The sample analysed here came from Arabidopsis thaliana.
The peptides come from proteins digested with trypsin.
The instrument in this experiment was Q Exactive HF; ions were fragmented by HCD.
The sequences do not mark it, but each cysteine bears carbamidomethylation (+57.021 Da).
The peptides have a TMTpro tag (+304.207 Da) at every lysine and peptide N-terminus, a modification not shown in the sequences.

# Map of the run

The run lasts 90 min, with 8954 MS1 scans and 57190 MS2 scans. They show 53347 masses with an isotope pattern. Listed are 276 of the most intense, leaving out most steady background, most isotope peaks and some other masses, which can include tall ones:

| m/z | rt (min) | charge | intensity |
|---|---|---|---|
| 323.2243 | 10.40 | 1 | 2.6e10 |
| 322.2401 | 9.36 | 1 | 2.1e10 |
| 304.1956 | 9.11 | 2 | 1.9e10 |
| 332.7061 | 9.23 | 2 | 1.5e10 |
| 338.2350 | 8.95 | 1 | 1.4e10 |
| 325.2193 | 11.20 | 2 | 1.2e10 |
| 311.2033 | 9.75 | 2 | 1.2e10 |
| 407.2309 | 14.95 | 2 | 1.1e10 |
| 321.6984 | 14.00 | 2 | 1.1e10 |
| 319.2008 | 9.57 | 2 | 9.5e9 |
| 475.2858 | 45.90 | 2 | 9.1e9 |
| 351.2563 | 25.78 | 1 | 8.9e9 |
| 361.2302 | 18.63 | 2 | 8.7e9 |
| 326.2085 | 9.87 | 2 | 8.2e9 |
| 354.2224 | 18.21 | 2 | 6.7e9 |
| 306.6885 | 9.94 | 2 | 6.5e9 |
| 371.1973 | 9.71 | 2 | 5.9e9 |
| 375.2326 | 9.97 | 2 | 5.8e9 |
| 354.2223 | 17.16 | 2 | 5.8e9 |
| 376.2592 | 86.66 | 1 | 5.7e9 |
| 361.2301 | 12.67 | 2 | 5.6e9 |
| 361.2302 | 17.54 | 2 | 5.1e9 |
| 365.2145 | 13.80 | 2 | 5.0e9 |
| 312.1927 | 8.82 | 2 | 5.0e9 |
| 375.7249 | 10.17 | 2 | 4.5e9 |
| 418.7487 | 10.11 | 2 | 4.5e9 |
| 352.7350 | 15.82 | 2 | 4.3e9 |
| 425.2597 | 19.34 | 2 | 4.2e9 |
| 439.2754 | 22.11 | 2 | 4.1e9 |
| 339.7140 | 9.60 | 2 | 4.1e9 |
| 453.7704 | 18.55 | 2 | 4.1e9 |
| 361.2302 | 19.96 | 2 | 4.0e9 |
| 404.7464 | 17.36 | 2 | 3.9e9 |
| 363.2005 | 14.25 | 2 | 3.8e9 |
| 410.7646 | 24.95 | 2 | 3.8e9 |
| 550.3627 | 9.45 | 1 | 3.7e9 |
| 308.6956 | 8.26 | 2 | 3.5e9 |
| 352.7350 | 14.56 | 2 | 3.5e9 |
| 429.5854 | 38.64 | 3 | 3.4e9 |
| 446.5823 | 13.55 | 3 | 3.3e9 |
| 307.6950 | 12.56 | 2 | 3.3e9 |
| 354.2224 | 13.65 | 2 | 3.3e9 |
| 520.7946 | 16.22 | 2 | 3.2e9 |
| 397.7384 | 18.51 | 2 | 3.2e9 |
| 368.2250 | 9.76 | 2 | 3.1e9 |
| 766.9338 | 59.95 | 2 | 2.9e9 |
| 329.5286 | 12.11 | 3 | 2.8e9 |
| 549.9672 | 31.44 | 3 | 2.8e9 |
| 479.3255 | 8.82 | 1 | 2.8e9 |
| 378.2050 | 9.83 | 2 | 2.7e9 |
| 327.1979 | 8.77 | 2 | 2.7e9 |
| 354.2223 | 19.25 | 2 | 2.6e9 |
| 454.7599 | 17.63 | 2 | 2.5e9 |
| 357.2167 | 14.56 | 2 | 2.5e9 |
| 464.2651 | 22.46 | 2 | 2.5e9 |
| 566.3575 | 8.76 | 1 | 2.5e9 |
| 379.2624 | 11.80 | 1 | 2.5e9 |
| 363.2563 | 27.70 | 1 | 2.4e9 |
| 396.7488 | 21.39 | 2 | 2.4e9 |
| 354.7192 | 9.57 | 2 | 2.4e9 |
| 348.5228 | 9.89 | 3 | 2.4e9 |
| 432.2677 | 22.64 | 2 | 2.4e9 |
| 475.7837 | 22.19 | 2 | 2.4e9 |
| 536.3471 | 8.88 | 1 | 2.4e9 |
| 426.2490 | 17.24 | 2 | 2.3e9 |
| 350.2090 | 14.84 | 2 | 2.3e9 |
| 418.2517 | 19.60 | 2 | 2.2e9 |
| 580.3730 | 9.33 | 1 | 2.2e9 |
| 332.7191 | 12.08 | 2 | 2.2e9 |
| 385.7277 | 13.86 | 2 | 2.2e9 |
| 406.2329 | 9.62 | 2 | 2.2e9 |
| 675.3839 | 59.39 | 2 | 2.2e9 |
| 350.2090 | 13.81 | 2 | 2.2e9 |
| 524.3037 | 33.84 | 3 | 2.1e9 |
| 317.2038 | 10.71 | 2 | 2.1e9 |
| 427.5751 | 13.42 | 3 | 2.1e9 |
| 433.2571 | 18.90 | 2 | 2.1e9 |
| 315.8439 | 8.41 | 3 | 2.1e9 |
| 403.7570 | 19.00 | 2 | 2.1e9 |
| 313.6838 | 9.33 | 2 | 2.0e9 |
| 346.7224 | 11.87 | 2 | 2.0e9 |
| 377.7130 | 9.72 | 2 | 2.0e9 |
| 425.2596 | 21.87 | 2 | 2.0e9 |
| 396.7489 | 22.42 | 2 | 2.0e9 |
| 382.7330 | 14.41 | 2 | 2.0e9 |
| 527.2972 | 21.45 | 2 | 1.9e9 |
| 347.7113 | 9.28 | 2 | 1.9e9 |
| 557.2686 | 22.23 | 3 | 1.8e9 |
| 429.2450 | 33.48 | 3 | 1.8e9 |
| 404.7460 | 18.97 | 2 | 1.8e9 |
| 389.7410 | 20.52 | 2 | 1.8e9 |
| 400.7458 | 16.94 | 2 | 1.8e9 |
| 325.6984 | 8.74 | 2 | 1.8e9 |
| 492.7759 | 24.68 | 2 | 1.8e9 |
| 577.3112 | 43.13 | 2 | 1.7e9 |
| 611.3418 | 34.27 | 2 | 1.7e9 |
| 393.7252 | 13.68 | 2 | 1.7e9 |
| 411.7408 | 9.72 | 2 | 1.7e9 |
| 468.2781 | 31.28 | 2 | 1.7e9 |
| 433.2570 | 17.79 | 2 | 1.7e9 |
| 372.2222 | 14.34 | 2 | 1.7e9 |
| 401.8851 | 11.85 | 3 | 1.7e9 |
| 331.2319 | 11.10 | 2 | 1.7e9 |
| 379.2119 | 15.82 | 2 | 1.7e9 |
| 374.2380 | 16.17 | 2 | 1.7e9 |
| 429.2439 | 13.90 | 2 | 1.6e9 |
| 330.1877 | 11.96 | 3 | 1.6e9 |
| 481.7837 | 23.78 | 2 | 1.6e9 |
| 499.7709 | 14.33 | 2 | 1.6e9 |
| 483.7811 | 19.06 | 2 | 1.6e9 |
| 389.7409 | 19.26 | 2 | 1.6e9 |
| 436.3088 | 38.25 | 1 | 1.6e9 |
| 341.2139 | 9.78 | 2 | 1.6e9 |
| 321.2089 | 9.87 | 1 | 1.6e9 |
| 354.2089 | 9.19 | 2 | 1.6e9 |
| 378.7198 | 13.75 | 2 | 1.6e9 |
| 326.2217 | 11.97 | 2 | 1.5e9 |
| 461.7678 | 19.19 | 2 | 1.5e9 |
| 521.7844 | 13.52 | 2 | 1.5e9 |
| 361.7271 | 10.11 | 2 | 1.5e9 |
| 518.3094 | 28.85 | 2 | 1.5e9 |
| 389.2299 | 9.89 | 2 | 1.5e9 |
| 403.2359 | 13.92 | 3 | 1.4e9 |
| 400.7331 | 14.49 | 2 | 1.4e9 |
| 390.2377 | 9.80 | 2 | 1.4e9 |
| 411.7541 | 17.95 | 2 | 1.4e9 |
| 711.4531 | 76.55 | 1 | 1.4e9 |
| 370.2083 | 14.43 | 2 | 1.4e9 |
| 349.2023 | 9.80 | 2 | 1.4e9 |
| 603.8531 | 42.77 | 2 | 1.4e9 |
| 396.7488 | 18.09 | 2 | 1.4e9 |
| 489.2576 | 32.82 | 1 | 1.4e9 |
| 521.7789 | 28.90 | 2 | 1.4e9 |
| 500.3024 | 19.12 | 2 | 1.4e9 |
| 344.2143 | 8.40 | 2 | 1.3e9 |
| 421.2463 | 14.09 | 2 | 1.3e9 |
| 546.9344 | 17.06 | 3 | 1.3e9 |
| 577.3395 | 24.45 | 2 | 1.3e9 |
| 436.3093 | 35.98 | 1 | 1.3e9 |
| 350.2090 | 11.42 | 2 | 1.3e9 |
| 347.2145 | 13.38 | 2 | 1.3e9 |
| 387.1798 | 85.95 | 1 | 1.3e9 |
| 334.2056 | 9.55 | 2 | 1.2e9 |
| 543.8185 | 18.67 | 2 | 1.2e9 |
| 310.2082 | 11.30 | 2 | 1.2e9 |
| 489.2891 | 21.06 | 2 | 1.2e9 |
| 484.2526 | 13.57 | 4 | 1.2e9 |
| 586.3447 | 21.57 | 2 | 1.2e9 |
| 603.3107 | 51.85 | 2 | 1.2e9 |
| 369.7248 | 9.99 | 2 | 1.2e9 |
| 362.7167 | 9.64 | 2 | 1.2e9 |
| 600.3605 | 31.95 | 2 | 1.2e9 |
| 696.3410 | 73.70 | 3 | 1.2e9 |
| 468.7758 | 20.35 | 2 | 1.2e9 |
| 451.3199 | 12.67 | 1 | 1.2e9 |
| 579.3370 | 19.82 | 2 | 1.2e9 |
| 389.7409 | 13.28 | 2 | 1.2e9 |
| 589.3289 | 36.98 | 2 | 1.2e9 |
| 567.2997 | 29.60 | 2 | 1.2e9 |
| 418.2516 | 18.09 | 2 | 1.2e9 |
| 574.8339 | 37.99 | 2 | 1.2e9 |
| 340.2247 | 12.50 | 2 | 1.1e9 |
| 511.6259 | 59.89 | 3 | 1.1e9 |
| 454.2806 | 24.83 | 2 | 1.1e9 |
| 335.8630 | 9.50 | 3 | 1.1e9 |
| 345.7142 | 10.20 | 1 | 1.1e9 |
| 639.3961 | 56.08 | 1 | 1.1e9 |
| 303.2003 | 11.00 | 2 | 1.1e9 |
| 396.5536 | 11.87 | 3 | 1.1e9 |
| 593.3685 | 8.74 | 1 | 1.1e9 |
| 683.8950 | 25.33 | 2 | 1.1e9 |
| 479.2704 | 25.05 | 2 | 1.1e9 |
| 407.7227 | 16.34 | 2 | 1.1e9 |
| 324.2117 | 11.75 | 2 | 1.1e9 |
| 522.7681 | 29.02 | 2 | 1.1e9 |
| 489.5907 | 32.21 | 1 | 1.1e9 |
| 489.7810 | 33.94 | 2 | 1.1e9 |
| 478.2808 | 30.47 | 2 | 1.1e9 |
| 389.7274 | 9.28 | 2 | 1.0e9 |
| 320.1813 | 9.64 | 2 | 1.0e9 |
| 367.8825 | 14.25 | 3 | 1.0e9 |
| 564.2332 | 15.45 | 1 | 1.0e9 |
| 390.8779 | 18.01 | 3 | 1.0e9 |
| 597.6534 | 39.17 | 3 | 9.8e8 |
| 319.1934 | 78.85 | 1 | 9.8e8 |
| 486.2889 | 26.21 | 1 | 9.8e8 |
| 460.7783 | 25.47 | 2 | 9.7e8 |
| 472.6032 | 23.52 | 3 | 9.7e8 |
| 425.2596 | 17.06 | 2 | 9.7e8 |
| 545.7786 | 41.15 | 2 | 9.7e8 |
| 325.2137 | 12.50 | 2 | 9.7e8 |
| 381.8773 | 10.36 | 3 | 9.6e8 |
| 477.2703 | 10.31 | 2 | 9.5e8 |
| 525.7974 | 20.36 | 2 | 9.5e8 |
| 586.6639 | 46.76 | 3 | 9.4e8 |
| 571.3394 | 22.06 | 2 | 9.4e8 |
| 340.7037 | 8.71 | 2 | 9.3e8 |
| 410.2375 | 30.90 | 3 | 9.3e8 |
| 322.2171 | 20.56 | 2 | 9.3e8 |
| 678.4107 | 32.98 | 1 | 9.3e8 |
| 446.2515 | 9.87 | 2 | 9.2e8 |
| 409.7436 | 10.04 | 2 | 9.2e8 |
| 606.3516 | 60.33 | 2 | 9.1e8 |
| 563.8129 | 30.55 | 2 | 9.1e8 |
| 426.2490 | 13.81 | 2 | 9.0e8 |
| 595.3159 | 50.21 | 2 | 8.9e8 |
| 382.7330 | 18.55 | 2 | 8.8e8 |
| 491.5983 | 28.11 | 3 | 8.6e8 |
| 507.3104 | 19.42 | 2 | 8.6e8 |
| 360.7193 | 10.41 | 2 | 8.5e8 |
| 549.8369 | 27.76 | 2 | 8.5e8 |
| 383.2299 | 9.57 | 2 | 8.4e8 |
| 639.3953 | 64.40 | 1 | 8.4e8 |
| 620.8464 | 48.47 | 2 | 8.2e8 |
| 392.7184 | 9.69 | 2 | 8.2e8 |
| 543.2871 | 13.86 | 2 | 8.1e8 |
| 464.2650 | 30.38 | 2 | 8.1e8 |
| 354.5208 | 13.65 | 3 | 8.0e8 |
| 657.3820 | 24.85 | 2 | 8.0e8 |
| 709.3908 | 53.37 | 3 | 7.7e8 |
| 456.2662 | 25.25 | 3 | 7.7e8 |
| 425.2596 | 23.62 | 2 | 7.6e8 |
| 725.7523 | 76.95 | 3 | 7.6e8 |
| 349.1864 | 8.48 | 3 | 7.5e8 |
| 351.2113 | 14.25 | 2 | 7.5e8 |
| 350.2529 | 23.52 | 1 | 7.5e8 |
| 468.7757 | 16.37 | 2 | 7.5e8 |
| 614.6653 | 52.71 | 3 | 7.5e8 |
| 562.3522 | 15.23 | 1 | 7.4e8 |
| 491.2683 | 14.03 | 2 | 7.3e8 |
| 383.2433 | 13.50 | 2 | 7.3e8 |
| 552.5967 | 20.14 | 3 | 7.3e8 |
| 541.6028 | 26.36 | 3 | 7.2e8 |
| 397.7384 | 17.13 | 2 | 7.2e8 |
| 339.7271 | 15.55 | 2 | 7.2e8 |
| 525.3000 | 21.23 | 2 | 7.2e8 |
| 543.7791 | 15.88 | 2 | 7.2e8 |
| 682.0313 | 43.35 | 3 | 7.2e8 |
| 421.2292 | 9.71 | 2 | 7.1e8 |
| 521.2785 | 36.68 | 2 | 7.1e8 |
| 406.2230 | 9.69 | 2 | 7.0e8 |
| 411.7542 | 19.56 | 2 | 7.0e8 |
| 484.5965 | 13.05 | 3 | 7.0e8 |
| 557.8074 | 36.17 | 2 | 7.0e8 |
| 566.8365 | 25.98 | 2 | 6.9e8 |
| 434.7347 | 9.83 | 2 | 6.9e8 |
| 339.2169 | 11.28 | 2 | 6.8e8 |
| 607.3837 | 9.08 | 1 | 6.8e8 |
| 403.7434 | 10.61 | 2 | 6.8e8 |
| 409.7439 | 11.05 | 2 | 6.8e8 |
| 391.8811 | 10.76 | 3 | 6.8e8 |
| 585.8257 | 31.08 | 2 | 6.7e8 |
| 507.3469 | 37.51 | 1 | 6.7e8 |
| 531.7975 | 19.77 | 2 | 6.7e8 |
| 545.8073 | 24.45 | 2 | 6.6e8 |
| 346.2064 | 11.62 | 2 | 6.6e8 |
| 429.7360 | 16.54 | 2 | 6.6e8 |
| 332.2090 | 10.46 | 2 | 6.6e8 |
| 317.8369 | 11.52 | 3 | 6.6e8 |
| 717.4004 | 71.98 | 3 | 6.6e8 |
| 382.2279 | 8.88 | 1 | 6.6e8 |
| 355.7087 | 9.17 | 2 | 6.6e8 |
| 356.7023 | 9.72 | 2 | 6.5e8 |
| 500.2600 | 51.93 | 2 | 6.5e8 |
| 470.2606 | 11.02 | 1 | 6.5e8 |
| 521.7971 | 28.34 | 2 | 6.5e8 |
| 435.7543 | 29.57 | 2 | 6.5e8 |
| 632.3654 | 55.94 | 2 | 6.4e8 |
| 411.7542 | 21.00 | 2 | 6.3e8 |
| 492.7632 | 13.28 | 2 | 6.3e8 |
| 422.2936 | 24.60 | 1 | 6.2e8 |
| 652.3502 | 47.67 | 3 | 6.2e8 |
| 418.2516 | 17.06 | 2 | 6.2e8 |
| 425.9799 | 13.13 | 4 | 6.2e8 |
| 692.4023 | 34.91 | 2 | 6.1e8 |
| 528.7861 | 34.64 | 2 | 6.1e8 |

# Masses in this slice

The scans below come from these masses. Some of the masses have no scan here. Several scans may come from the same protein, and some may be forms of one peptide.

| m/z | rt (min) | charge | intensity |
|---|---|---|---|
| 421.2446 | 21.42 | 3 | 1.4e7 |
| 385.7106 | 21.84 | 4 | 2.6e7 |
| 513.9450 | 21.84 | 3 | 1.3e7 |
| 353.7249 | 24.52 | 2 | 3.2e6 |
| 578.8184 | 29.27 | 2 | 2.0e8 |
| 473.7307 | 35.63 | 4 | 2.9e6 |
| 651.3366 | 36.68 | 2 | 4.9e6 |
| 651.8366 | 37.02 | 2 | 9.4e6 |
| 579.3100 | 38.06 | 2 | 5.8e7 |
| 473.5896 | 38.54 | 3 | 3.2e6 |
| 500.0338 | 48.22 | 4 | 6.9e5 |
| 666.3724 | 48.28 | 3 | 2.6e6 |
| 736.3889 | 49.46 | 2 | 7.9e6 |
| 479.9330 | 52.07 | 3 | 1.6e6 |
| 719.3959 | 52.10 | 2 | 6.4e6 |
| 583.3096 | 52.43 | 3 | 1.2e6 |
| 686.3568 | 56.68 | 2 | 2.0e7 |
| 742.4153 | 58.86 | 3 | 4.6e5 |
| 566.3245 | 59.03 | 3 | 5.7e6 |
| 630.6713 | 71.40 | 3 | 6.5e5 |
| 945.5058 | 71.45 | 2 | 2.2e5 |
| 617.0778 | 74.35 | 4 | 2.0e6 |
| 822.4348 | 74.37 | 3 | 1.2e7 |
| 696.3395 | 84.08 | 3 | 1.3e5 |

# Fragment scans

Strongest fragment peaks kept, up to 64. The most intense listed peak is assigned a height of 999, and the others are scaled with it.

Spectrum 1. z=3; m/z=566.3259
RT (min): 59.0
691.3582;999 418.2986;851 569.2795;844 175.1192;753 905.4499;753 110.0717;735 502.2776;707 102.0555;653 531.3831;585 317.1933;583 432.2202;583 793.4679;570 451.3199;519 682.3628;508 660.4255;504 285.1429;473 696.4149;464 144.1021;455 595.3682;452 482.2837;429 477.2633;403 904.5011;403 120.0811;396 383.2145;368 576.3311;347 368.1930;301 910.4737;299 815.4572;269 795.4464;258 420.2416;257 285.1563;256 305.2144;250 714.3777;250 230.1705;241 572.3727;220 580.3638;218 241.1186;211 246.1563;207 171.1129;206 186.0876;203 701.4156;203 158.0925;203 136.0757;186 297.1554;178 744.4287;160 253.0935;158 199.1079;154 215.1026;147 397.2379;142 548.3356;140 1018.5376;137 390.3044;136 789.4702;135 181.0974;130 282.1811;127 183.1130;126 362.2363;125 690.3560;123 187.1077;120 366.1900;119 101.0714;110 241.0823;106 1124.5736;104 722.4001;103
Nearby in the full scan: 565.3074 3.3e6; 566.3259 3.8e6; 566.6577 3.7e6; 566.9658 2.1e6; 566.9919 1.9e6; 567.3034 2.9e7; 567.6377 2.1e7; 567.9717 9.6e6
Labelled peaks: imm(E) (102.06), imm(H) (110.07), y1-NH3 (158.09), y1 (175.12), y2 (246.16), whole tag (305.21), y3-NH3 (366.19), y3 (383.21), a1 (390.30), y7++ (397.24), b1 (418.30), y4 (482.28), b2 (531.38), y5 (595.37), b3 (660.43), y6 (696.41), b4 (789.47), y7 (793.47), b5 (904.50)
Proposed sequence: LLEEDPTLVHAR [high]
From: Serine/threonine-protein kinase VIK (VIK, Q9XI87)

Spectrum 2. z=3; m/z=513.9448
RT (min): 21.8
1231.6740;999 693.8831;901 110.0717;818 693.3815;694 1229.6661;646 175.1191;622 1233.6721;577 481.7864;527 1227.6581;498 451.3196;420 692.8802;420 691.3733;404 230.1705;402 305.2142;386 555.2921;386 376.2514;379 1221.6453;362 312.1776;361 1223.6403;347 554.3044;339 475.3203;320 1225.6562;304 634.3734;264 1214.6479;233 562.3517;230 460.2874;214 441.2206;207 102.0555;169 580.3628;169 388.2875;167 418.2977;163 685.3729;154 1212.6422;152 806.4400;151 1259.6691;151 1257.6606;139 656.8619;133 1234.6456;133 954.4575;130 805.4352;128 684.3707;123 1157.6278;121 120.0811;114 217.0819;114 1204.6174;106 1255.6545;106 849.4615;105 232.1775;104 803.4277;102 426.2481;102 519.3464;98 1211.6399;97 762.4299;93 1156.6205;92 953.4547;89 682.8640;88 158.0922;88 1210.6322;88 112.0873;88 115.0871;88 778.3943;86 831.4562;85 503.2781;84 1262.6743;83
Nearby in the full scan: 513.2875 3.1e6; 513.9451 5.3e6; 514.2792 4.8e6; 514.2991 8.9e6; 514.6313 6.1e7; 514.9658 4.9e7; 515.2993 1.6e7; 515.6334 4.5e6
Labelled peaks: imm(E) (102.06), imm(H) (110.07), imm(R-NH3) (112.09), y1-NH3 (158.09), y1 (175.12), whole tag (305.21), y2 (312.18), b1 (418.30), y3 (441.22), b2 (519.35), y4 (554.30), b3 (634.37), b4 (762.43), y6 (778.39), b5-H2O (831.46), b5 (849.46), b8-H2O (1210.63), b8-H2O M+1 (1211.64)
Proposed sequence: LTDQSHIEHR [high]
From: Protein DJ-1 homolog B (DJ1B, Q9MAH3)

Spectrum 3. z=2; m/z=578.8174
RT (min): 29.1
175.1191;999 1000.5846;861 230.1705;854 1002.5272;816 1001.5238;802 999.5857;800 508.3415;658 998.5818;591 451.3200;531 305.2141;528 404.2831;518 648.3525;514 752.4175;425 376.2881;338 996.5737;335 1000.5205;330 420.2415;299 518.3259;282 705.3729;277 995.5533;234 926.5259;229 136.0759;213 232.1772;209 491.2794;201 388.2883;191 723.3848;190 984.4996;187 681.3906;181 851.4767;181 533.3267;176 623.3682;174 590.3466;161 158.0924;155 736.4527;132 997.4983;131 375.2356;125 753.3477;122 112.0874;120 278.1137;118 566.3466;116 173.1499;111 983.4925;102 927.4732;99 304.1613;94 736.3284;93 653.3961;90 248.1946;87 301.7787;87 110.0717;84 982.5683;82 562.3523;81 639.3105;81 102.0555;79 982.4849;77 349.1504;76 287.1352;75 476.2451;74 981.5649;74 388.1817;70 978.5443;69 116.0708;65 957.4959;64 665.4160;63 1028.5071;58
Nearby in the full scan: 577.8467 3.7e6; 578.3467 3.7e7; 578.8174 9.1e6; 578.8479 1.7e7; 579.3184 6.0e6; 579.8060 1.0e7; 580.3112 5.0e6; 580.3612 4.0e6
Labelled peaks: imm(E) (102.06), imm(R-NH3) (112.09), imm(Y) (136.08), y1-NH3 (158.09), y1 (175.12), y2-NH3 (287.14), y2 (304.16), whole tag (305.21), NYA internal (349.15), a1 (376.29), y3-NH3 (388.18), b1 (404.28), y4 (476.25), b2 (518.33), y5 (639.31), a3 (653.40), b3 (681.39), y6-NH3 (736.33), y6 (753.35)
Proposed sequence: VNYATER [high]
From: Glycine-rich RNA-binding protein 5, mitochondrial (RBG5, Q9C909)

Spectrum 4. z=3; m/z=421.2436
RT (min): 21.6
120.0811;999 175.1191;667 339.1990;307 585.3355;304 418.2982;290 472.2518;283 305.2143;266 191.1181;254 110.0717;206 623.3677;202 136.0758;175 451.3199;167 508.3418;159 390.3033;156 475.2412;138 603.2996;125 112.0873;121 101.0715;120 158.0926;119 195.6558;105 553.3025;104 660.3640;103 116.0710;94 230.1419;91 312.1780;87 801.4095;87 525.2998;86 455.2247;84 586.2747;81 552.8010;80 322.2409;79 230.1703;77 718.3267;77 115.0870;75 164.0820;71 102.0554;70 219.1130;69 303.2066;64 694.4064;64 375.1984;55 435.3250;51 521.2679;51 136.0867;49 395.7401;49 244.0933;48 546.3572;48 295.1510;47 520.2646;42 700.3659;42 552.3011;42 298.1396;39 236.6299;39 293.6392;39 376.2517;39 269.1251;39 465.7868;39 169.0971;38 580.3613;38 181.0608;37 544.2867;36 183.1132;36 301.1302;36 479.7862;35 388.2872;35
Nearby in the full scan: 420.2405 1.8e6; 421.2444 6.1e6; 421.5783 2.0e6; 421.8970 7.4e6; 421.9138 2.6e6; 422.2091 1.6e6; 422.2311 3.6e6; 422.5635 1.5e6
Labelled peaks: imm(E) (102.06), imm(R-NH3) (112.09), y1-NH3 (158.09), y1 (175.12), y4++ (236.63), PAE internal (298.14), whole tag (305.21), b3++ (339.20), y3 (375.20), b4++ (395.74), y4-NH3 (455.22), y4 (472.25), b6++ (479.79), y5 (585.34), b3-NH3 (660.36), y6 (700.37), y7 (801.41)
Proposed sequence: RTDLPAER [high]
From: Spliceosome-associated protein 130 A (SAP130A, P0DKL4)

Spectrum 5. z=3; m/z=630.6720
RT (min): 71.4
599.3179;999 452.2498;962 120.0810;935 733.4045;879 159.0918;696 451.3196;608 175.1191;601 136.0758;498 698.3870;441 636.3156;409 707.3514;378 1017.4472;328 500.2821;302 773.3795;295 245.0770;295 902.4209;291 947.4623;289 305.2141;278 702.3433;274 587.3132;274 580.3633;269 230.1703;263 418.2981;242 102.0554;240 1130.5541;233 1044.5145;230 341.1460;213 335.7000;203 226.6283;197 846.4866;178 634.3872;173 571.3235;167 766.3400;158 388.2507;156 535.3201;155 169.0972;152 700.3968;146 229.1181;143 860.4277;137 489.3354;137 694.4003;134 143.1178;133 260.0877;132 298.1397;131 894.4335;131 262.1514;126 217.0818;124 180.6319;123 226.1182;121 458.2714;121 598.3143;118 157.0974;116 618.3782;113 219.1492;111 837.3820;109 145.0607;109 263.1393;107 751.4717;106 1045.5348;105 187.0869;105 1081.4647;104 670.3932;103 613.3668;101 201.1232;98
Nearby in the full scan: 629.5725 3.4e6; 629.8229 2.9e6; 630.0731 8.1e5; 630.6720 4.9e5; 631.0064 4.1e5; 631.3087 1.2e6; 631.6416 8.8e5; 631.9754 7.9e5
Labelled peaks: imm(E) (102.06), y1 (175.12), whole tag (305.21), b1 (418.30), b2 (489.34), y4 (500.28), y5 (613.37), b3 (618.38), y6 (700.40), b4 (733.40), b5 (846.49), y7 (860.43), y8 (947.46), y9 (1044.51)
Proposed sequence: IAEDIPSCSLPIDR [high]
From: Tyrosine--tRNA ligase, chloroplastic/mitochondrial (EMB2768, Q9M876)

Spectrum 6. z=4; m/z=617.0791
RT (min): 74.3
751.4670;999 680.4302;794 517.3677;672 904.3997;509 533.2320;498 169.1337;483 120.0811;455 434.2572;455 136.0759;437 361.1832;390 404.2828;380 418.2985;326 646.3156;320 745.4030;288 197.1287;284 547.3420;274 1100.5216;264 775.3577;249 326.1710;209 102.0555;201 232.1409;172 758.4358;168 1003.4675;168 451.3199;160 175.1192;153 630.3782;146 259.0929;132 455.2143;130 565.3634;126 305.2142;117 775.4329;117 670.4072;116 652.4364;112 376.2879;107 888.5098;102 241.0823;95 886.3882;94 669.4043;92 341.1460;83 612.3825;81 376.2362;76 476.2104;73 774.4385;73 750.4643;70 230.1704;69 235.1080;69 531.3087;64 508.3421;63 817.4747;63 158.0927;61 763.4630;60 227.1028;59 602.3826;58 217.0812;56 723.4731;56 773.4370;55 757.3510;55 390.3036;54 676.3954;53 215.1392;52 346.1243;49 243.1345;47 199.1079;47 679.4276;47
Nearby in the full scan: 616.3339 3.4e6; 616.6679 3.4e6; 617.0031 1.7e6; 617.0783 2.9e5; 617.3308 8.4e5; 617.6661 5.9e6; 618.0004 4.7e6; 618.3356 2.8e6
Labelled peaks: imm(E) (102.06), whole tag (305.21), a1 (390.30), b1 (418.30), y1 (451.32), y2 (508.34), y3 (565.36), b4 (758.44), y5 (763.46)
Proposed sequence: LPQDLSEEIEEDPTGGK [fairly high]
From: Spliceosome-associated protein 130 A (SAP130A, P0DKL4)
Further peaks fit a co-eluting peptide: VLYAPVEEIGDEGR, charge 3, m/z 617.67; its peaks: y1 (175.12), y2 (232.14), y3 (361.18), y4 (476.21), b2 (517.37), y5 (533.23), y6 (646.32), b3 (680.43), b4 (751.47), y7 (775.36), y8 (904.40), y9 (1003.47), y10 (1100.52)

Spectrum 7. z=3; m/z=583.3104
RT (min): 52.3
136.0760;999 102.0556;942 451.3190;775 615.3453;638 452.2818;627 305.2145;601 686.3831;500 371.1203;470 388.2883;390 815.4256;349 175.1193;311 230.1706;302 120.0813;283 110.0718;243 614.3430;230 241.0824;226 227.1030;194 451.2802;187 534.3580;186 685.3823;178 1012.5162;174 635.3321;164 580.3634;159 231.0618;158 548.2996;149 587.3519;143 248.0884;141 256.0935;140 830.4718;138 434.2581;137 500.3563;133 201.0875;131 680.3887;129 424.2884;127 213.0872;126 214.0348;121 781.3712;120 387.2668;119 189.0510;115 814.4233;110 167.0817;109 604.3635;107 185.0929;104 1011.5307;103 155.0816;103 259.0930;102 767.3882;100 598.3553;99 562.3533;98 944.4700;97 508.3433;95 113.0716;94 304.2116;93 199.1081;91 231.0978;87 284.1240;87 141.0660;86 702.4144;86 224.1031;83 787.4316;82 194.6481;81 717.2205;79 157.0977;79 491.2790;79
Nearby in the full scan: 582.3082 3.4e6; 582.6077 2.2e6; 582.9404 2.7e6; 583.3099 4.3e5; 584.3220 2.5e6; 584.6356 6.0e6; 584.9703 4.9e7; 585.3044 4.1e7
Labelled peaks: imm(E) (102.06), y1 (175.12), whole tag (305.21), b1 (434.26), y4 (500.36), b2 (548.30), y5-NH3 (598.36), b3 (635.33), y6-NH3 (685.38), y6 (702.41), y8 (830.47)
Proposed sequence: ENSPGEGASDVLLR [fairly high]
From: Polycomb group protein FERTILIZATION-INDEPENDENT ENDOSPERM (FIE, Q9LT47)

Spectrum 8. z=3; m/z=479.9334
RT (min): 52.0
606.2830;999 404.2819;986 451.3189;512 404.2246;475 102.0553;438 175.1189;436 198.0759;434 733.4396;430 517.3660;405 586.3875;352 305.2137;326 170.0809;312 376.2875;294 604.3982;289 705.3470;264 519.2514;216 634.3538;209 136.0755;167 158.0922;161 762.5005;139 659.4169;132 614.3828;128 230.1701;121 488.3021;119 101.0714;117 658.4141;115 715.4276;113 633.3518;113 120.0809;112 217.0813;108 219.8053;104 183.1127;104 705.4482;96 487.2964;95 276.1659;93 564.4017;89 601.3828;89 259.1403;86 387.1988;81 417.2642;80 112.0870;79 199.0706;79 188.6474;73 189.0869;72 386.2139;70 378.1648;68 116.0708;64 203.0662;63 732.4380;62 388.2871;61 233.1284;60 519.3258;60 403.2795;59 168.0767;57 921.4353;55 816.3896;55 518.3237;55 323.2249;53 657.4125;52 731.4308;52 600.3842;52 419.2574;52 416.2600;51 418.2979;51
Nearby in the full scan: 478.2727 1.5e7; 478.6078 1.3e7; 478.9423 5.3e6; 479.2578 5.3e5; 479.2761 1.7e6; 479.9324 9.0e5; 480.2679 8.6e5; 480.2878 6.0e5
Labelled peaks: imm(Q) (101.07), imm(E) (102.06), imm(R-NH3) (112.09), y1-NH3 (158.09), y1 (175.12), SE-CO internal (189.09), SE-H2O internal (199.07), SD internal (203.07), SE internal (217.08), y2-NH3 (259.14), y2 (276.17), whole tag (305.21), a1 (376.29), y3-H2O (386.21), y3-NH3 (387.20), y3 (404.22), b1 (404.28), b2 (517.37), y4 (519.25), b3-H2O (586.39), b3 (604.40), y5 (606.28), y6 (705.35), a4 (705.45), b4-H2O (715.43), b4 (733.44), y7-H2O (816.39)
Proposed sequence: VLSEVSDQTR [high]
From: Phosphatase IMPL1, chloroplastic (IMPL1, Q94F00)

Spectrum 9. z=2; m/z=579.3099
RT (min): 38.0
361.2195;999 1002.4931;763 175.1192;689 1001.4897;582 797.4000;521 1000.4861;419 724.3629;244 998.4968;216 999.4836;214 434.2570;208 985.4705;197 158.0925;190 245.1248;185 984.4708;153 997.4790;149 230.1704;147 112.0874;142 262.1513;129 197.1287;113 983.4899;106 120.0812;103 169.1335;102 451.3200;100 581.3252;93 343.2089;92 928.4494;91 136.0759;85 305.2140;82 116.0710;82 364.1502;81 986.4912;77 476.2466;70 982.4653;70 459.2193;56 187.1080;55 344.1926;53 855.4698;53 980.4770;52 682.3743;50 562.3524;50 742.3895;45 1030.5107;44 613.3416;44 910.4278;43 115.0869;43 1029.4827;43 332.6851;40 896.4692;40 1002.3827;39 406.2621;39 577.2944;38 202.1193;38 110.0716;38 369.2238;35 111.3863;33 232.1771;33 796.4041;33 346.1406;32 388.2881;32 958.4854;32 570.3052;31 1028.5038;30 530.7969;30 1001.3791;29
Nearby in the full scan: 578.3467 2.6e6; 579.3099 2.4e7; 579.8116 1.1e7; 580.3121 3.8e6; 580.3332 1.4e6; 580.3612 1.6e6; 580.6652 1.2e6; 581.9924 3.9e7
Labelled peaks: imm(R-NH3) (112.09), imm(F) (120.08), y1-NH3 (158.09), y1 (175.12), VS internal (187.11), y2-NH3 (245.12), y2 (262.15), whole tag (305.21), y3-H2O (343.21), y3-NH3 (344.19), FTD-H2O internal (346.14), y3 (361.22), FTD internal (364.15), a1 (406.26), b1 (434.26), y4-NH3 (459.22), y4 (476.25), p-H2O++ (570.31), y5 (577.29), b2 (581.33), b3 (682.37), y6 (724.36), b4 (797.40), b5 (896.47)
Proposed sequence: EFTDVSR [high]
From: Phosphatase IMPL1, chloroplastic (IMPL1, Q94F00)

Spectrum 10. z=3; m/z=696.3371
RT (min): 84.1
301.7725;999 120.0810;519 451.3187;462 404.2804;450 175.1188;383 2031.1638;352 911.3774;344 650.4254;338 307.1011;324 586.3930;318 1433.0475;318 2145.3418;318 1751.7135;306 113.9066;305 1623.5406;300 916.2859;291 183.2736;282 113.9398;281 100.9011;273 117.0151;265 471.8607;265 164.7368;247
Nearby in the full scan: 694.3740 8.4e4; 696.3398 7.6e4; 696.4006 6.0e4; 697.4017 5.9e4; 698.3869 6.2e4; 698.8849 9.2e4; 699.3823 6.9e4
Labelled peaks: none
Proposed sequence: no peptide assigned

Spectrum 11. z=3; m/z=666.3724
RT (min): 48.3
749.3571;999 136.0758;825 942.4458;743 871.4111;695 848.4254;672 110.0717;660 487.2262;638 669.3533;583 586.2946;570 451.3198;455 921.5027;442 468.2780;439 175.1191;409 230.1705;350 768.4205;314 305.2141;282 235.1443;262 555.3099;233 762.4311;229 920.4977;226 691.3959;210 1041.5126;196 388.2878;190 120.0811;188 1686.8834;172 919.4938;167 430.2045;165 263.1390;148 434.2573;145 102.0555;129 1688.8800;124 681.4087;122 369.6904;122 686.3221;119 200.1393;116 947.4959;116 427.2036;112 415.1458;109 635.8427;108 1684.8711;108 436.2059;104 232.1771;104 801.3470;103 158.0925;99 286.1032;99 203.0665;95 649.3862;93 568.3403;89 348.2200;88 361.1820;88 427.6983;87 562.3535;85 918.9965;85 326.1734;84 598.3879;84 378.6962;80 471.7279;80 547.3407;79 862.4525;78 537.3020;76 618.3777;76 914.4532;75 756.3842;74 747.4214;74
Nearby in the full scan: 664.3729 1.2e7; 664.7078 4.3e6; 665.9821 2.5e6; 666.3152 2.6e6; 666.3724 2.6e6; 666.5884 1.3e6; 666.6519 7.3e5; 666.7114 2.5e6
Labelled peaks: imm(E) (102.06), whole tag (305.21), b1 (434.26), y1 (451.32), b2 (547.34), y2-H2O (562.35), y7++ (568.34), b3 (618.38), y3 (681.41), b4 (747.42), b5 (862.45)
Proposed sequence: ELAEDRNALTEK [fairly high]
From: S5 DRBM domain-containing protein (At1g64880, A0A178WD24)

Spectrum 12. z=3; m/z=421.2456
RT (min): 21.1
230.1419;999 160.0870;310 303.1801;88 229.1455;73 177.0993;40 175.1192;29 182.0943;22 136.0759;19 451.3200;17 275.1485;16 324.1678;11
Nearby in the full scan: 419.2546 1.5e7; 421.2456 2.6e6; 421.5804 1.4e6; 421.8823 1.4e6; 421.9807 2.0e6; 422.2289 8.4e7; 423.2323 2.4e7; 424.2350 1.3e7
Labelled peaks: y1 (175.12)
Proposed sequence: RTDLPAER [low]
From: Spliceosome-associated protein 130 A (SAP130A, P0DKL4), if the peptide is right

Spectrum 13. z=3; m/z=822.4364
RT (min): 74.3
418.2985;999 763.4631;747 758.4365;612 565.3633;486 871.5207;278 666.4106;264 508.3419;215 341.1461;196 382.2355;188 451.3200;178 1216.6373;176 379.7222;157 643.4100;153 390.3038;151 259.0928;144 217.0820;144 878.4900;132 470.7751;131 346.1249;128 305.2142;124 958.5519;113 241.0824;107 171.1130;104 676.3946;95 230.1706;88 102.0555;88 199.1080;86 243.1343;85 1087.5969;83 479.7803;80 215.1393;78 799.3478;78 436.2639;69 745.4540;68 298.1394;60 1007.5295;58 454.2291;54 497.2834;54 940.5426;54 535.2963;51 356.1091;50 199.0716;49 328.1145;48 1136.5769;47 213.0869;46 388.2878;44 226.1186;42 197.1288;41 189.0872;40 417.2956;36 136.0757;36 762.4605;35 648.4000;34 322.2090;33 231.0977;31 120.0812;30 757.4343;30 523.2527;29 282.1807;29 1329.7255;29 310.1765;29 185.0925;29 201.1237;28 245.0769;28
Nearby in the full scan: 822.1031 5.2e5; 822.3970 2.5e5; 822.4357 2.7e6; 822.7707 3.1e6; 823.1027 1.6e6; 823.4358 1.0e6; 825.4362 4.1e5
Same neutral mass as scan 6, at another charge and at about the same time. Recurring here: scan 6's b1, b4, y1, y2, y3 and y5.
Labelled peaks: imm(E) (102.06), PT-CO internal (171.11), DP-CO internal (185.09), SE-CO internal (189.09), SE-H2O internal (199.07), PT internal (199.11), LS internal (201.12), DP internal (213.09), EI-CO internal (215.14), SE internal (217.08), PQ internal (226.12), EE-CO internal (231.10), EE-H2O internal (241.08), EI internal (243.13), ED internal (245.08), EE internal (259.09), whole tag (305.21), SEE-H2O internal (328.11), PQD internal (341.15), SEE internal (346.12), y5++ (382.24), a1 (390.30), b1 (418.30), y1 (451.32), PQDL internal (454.23), y2 (508.34), y3 (565.36), b3 (643.41), y4-H2O (648.40), y4 (666.41), y5-H2O (745.45), b4 (758.44), y5 (763.46), b5 (871.52), y6 (878.49), b6-H2O (940.54), b6 (958.55), y7 (1007.53), b7 (1087.60), y8 (1136.58), b8 (1216.64), b9 (1329.73)
Proposed sequence: LPQDLSEEIEEDPTGGK [high]
From: Spliceosome-associated protein 130 A (SAP130A, P0DKL4)

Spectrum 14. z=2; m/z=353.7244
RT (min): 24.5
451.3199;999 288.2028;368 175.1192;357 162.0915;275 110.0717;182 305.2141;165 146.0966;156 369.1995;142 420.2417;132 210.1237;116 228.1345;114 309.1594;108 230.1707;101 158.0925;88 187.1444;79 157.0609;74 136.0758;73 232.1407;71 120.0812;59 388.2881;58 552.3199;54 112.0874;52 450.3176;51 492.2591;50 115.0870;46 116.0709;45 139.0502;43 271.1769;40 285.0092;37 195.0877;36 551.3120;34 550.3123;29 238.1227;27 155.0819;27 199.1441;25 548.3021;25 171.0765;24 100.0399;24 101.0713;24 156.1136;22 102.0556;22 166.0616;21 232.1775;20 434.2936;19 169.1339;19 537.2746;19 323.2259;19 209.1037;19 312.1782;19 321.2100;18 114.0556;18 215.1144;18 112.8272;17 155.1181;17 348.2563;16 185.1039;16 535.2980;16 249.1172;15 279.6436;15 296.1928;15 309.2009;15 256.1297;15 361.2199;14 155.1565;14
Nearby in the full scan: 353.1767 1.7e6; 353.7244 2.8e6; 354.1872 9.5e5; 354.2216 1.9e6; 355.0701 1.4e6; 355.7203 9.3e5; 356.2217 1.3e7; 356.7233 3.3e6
Labelled peaks: none
Proposed sequence: unassigned

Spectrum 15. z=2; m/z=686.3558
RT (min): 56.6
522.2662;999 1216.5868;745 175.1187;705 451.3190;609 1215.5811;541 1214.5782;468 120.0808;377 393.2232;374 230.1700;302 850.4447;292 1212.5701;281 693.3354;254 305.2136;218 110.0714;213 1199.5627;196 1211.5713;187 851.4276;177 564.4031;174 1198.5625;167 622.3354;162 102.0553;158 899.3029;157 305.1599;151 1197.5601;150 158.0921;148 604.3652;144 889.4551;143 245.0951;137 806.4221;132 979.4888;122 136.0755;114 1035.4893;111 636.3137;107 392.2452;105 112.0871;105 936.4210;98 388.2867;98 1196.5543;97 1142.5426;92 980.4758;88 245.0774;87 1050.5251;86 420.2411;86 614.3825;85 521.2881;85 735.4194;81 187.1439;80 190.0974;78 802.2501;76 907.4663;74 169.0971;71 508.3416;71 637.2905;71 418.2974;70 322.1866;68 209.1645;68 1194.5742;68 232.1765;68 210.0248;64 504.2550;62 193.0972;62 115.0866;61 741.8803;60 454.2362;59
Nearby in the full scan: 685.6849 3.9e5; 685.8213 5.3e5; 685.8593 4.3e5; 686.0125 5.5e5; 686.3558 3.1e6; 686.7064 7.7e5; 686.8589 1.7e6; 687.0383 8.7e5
Labelled peaks: imm(E) (102.06), imm(R-NH3) (112.09), imm(F) (120.08), y1-NH3 (158.09), y1 (175.12), y2-NH3 (305.16), whole tag (305.21), y2 (322.19), b1 (392.25), y3 (393.22), y4-H2O (504.26), b2 (521.29), y4 (522.27), b3 (622.34), y5 (637.29), b4 (735.42), b5 (850.44), y7 (851.43), b6 (979.49), b7 (1050.53)
Proposed sequence: SETLDEAFR [high]
From: S5 DRBM domain-containing protein (At1g64880, A0A178WD24)

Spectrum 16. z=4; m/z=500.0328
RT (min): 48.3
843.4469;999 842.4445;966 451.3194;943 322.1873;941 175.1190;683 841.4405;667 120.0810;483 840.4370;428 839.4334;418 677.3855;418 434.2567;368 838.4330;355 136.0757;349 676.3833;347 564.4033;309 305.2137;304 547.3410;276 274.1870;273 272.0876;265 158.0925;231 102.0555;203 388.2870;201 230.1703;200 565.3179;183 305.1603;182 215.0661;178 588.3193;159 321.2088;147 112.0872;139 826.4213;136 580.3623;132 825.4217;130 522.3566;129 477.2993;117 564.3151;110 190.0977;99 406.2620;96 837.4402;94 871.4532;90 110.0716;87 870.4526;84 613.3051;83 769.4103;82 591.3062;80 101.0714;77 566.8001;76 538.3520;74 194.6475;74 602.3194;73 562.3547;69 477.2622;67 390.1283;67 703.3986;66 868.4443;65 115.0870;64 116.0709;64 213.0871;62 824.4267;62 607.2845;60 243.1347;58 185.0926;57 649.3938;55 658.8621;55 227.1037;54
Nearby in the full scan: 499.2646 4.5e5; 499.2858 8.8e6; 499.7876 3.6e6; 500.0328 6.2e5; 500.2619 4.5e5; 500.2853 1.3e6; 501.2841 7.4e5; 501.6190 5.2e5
Same neutral mass as scan 11, at another charge and at about the same time. Shared peaks include scan 11's b1, b2 and y1.
Labelled peaks: imm(E) (102.06), imm(R-NH3) (112.09), whole tag (305.21), a1 (406.26), b1 (434.26), y1 (451.32), b2 (547.34), y2-H2O (562.35), b7++ (566.80), y2 (580.36), b8++ (602.32), b9++ (658.86)
Proposed sequence: ELAEDRNALTEK [fairly high]
From: S5 DRBM domain-containing protein (At1g64880, A0A178WD24)

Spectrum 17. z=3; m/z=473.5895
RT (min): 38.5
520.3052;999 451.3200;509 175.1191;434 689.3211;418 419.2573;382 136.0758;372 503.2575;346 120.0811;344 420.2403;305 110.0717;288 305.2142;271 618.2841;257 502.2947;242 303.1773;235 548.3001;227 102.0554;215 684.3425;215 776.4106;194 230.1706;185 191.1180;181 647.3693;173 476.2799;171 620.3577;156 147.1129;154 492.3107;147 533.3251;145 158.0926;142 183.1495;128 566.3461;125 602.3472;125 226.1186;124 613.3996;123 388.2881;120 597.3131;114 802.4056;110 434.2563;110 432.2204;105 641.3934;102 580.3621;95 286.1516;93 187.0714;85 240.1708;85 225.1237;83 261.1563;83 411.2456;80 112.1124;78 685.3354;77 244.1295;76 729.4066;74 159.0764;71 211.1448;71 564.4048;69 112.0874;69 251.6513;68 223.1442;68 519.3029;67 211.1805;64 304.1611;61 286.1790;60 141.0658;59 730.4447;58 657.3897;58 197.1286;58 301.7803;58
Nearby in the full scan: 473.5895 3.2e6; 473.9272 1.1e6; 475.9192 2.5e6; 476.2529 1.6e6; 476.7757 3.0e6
Labelled peaks: imm(E) (102.06), imm(R-NH3) (112.09), y1-NH3 (158.09), y1 (175.12), y3-NH3 (286.15), y3 (303.18), whole tag (305.21), b1 (419.26), y4 (432.22), a2 (492.31), b2-H2O (502.29), y5 (503.26), b2 (520.31), y6 (618.28), y7 (689.32), b4 (730.44), y8 (802.41)
Proposed sequence: NTPLADAEGAR [high]
From: Serine/threonine-protein kinase VIK (VIK, Q9XI87)

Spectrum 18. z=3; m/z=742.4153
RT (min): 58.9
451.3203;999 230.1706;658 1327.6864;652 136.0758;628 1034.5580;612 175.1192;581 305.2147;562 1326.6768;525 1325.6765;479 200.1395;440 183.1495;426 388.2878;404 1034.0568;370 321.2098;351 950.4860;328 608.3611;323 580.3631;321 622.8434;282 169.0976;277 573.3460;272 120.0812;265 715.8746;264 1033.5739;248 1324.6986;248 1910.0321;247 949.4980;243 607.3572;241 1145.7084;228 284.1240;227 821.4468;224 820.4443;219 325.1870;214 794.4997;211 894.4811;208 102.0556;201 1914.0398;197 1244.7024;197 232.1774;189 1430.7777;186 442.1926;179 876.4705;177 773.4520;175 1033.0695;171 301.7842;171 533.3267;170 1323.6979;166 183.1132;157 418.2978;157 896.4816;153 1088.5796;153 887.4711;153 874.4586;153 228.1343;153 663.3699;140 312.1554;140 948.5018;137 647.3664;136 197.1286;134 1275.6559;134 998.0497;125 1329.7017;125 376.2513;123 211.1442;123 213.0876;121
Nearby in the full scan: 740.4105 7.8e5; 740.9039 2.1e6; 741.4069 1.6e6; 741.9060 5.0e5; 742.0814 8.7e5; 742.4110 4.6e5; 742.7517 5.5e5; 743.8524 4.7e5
Labelled peaks: imm(E) (102.06), whole tag (305.21), y1 (451.32), y2 (580.36), b8++ (622.84), b10++ (715.87), b4-NH3 (773.45), y4 (794.50), b13++ (887.47), b8 (1244.70)
Proposed sequence: SLERPELDADTLEK via the M+1 peak [low]
From: Tyrosine--tRNA ligase, chloroplastic/mitochondrial (EMB2768, Q9M876), if the peptide is right

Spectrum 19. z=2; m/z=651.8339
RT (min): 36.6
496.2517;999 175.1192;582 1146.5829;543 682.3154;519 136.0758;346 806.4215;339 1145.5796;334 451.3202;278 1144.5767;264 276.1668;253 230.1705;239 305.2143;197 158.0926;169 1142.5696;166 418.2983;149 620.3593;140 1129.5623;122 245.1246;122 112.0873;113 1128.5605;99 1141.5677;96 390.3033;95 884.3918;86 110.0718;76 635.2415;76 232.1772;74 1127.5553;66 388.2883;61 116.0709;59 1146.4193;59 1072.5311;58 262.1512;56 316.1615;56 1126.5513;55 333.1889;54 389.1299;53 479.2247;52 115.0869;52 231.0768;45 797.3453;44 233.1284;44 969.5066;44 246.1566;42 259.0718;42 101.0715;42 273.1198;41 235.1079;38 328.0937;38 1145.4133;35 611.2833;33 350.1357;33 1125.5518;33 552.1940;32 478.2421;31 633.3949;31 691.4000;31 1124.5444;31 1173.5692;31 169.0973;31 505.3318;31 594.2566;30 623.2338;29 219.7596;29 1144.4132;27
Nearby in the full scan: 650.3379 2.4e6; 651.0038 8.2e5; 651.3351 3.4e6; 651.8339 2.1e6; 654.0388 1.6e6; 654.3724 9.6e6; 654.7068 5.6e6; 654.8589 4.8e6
Labelled peaks: imm(R-NH3) (112.09), imm(Y) (136.08), y1-NH3 (158.09), y1 (175.12), YA internal (235.11), y2-NH3 (245.12), y2 (262.15), whole tag (305.21), y3-NH3 (316.16), y3 (333.19), ADY internal (350.14), SDAD internal (389.13), a1 (390.30), b1 (418.30), y4-H2O (478.24), y4-NH3 (479.22), y4 (496.25), b2 (505.33), y5-NH3 (594.26), y5 (611.28), b3 (620.36), y6 (682.32), b4 (691.40), y7 (797.35), b5 (806.42), b8 (1127.56), b8 M+1 (1128.56), b8 M+2 (1129.56)
Proposed sequence: ISDADYASR via the M+1 peak [fairly high]
From: Pentatricopeptide repeat-containing protein At5g09450, mitochondrial (At5g09450, Q94B59)

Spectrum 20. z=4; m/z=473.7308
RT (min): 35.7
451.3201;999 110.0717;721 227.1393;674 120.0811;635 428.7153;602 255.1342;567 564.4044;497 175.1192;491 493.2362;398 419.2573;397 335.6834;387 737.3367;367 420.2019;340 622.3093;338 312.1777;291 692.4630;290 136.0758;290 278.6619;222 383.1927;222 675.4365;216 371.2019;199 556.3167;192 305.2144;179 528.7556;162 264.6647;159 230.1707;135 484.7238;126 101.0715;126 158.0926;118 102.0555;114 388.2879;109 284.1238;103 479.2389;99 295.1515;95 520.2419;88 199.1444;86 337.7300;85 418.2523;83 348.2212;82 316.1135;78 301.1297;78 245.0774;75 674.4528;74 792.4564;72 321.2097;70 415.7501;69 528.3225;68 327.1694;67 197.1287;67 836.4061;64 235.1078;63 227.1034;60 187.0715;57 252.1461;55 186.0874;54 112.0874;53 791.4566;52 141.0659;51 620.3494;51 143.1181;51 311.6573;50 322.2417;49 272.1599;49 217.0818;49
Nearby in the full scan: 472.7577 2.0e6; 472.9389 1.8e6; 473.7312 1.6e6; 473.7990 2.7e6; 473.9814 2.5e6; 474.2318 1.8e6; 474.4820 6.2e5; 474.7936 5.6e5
Labelled peaks: imm(E) (102.06), imm(H) (110.07), imm(R-NH3) (112.09), imm(F) (120.08), imm(Y) (136.08), y1-NH3 (158.09), y1 (175.12), NA internal (186.09), AD internal (187.07), DE-CO internal (217.08), DE internal (245.08), b2++ (278.66), y2-NH3 (295.15), YH internal (301.13), whole tag (305.21), y4++ (311.66), y2 (312.18), ADE internal (316.11), b3-NH3++ (327.17), b3++ (335.68), b4++ (371.20), b1 (419.26), b5-NH3++ (420.20), b5++ (428.72), b6-NH3++ (484.72), b6++ (493.24), b7-NH3++ (520.24), a2 (528.32), b7++ (528.76), b2 (556.32), y4 (622.31), y5 (737.34), y6 (836.41)
Proposed sequence: NHNADEAVDFYHR [high]
From: Beta-glucosidase 19 (BGLU19, Q9LIF9)

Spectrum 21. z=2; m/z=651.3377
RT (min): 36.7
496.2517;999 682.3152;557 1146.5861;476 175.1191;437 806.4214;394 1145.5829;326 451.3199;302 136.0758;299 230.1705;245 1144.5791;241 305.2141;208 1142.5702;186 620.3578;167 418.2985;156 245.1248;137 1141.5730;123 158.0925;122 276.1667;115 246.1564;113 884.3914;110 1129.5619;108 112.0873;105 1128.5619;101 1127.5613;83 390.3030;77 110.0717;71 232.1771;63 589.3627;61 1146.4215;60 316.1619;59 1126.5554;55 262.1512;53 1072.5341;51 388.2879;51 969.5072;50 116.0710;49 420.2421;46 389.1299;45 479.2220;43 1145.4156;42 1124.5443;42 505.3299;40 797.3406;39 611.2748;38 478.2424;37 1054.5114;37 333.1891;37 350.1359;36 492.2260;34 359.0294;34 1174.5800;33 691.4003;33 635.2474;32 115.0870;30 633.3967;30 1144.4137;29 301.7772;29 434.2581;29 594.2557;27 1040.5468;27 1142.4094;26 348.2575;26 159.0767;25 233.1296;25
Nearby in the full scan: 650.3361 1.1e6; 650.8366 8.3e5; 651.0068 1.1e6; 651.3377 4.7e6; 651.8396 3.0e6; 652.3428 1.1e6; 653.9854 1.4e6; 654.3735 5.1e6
Labelled peaks: imm(R-NH3) (112.09), imm(Y) (136.08), y1-NH3 (158.09), AS internal (159.08), y1 (175.12), y2-NH3 (245.12), y2 (262.15), whole tag (305.21), y3-NH3 (316.16), y3 (333.19), ADY internal (350.14), SDAD internal (389.13), a1 (390.30), b1 (418.30), y4-H2O (478.24), y4-NH3 (479.22), y4 (496.25), b2 (505.33), y5-NH3 (594.26), y5 (611.27), b3 (620.36), y6 (682.32), b4 (691.40), y7 (797.34), b5 (806.42), b8 (1127.56), b8 M+1 (1128.56), b8 M+2 (1129.56)
Proposed sequence: ISDADYASR [high]
From: Pentatricopeptide repeat-containing protein At5g09450, mitochondrial (At5g09450, Q94B59)

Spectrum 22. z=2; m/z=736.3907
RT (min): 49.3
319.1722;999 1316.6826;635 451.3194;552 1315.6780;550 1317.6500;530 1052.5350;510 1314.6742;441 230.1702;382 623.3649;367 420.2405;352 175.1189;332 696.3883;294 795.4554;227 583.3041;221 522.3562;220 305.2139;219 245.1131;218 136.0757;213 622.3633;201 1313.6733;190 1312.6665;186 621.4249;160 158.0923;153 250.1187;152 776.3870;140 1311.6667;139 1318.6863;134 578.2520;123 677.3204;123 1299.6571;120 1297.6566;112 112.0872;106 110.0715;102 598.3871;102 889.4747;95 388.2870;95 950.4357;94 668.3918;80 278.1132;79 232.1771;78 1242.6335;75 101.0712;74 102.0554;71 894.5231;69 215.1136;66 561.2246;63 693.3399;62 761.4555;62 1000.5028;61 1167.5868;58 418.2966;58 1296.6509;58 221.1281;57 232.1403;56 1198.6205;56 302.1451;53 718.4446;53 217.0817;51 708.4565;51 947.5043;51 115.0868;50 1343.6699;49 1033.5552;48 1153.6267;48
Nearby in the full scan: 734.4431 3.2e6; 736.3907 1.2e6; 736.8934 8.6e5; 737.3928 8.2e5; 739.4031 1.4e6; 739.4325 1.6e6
Labelled peaks: imm(R-NH3) (112.09), imm(Y) (136.08), y1-NH3 (158.09), y1 (175.12), y2-NH3 (215.11), y2 (232.14), y3-NH3 (302.15), whole tag (305.21), y3 (319.17), b1 (420.24), y6-NH3 (561.22), y6 (578.25), b2 (583.30), a3 (668.39), y7 (677.32), b3 (696.39), y8 (776.39), b4 (795.46), y9 (889.47), b5 (894.52), y10 (1052.54), b10 (1297.66)
Proposed sequence: DYIVVGSDSGR [high]
From: Spliceosome-associated protein 130 A (SAP130A, P0DKL4)

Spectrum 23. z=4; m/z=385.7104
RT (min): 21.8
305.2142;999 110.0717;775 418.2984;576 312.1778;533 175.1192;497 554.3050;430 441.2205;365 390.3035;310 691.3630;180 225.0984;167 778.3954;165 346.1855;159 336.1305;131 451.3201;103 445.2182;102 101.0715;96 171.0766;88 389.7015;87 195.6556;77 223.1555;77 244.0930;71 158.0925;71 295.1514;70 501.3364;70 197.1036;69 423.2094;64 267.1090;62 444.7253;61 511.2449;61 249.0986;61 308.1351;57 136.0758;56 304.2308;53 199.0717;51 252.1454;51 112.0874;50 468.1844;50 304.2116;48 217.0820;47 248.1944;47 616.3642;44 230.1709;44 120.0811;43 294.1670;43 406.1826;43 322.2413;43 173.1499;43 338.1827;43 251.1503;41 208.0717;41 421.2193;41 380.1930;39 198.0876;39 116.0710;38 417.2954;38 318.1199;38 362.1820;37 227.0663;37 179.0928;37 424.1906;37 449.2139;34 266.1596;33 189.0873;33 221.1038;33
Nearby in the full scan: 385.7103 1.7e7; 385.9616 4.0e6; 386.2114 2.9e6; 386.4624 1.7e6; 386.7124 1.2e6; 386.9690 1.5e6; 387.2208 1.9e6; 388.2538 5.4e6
Same neutral mass as scan 2, at another charge and at about the same time. Shared peaks include scan 2's b1, y1, y2, y3, y4 and y6.
Labelled peaks: imm(Q) (101.07), imm(H) (110.07), imm(R-NH3) (112.09), y1-NH3 (158.09), y1 (175.12), TD-CO internal (189.09), SH-CO internal (197.10), TD-H2O internal (199.07), TD internal (217.08), HI-CO internal (223.16), SH internal (225.10), DQ internal (244.09), EH-H2O internal (249.10), HI internal (251.15), EH internal (267.11), y2-H2O (294.17), y2-NH3 (295.15), whole tag (305.21), y2 (312.18), SHI internal (338.18), y5++ (346.19), HIE-H2O internal (362.18), HIE internal (380.19), y6++ (389.70), a1 (390.30), b1 (418.30), y3-H2O (423.21), y3-NH3 (424.19), y3 (441.22), y7-H2O++ (444.73), y7-NH3++ (445.22), DQSH internal (468.18), b2-H2O (501.34), y8++ (511.24), y4 (554.31), b3-H2O (616.36), y5 (691.36), y6 (778.40)
Proposed sequence: LTDQSHIEHR [high]
From: Protein DJ-1 homolog B (DJ1B, Q9MAH3)

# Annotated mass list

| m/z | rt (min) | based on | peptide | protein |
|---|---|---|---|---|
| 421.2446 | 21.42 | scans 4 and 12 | RTDLPAER | SAP130A |
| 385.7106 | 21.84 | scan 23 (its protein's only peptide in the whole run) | LTDQSHIEHR | DJ1B (rests on one peptide) |
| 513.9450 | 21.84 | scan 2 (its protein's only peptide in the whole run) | LTDQSHIEHR | DJ1B (rests on one peptide) |
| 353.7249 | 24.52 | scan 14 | unassigned | - |
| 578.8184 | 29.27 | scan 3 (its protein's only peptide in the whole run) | VNYATER | RBG5 (rests on one peptide) |
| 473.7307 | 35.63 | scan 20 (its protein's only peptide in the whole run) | NHNADEAVDFYHR | BGLU19 (rests on one peptide) |
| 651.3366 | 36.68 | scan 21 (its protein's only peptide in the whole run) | ISDADYASR | At5g09450 (rests on one peptide) |
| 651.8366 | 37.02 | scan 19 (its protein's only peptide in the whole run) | ISDADYASR via the M+1 peak | At5g09450 (rests on one peptide) |
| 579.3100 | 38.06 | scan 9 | EFTDVSR | IMPL1 |
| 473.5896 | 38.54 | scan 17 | NTPLADAEGAR | VIK |
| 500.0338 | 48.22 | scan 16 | ELAEDRNALTEK | S5 DRBM domain-containing protein (A0A178WD24) |
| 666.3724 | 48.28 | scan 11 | ELAEDRNALTEK | S5 DRBM domain-containing protein (A0A178WD24) |
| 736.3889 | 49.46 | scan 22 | DYIVVGSDSGR | SAP130A |
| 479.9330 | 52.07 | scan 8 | VLSEVSDQTR | IMPL1 |
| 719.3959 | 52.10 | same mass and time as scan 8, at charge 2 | VLSEVSDQTR | IMPL1 |
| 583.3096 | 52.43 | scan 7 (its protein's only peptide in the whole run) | ENSPGEGASDVLLR | FIE (rests on one peptide) |
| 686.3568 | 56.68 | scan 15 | SETLDEAFR | S5 DRBM domain-containing protein (A0A178WD24) |
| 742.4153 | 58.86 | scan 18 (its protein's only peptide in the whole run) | SLERPELDADTLEK via the M+1 peak (only a guess) | EMB2768, if the peptide is right (rests on one peptide) |
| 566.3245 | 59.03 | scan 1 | LLEEDPTLVHAR | VIK |
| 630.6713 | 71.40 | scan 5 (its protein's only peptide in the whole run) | IAEDIPSCSLPIDR | EMB2768 (rests on one peptide) |
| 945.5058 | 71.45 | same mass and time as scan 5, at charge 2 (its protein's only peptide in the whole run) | IAEDIPSCSLPIDR | EMB2768 (rests on one peptide) |
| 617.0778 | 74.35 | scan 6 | LPQDLSEEIEEDPTGGK | SAP130A |
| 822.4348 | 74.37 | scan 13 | LPQDLSEEIEEDPTGGK | SAP130A |
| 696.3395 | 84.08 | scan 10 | unassigned | - |

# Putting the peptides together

- Scans 1 and 17: 2 peptides of Serine/threonine-protein kinase VIK (VIK, Q9XI87). These scans cover residues 56-67 and 105-115 of its 438 residues.
- Scans 4, 6, 13 and 22: 3 peptides of Spliceosome-associated protein 130 A (SAP130A, P0DKL4). These scans cover residues 75-85, 272-279 and 1056-1072 of its 1214 residues. Scan 12 may belong here too.
- Scans 8 and 9: 2 peptides of Phosphatase IMPL1, chloroplastic (IMPL1, Q94F00). These scans cover residues 61-70 and 261-267 of its 371 residues.
- Scans 11, 15 and 16: 2 peptides of S5 DRBM domain-containing protein (At1g64880, A0A178WD24). These scans cover residues 182-190 and 337-348 of its 515 residues.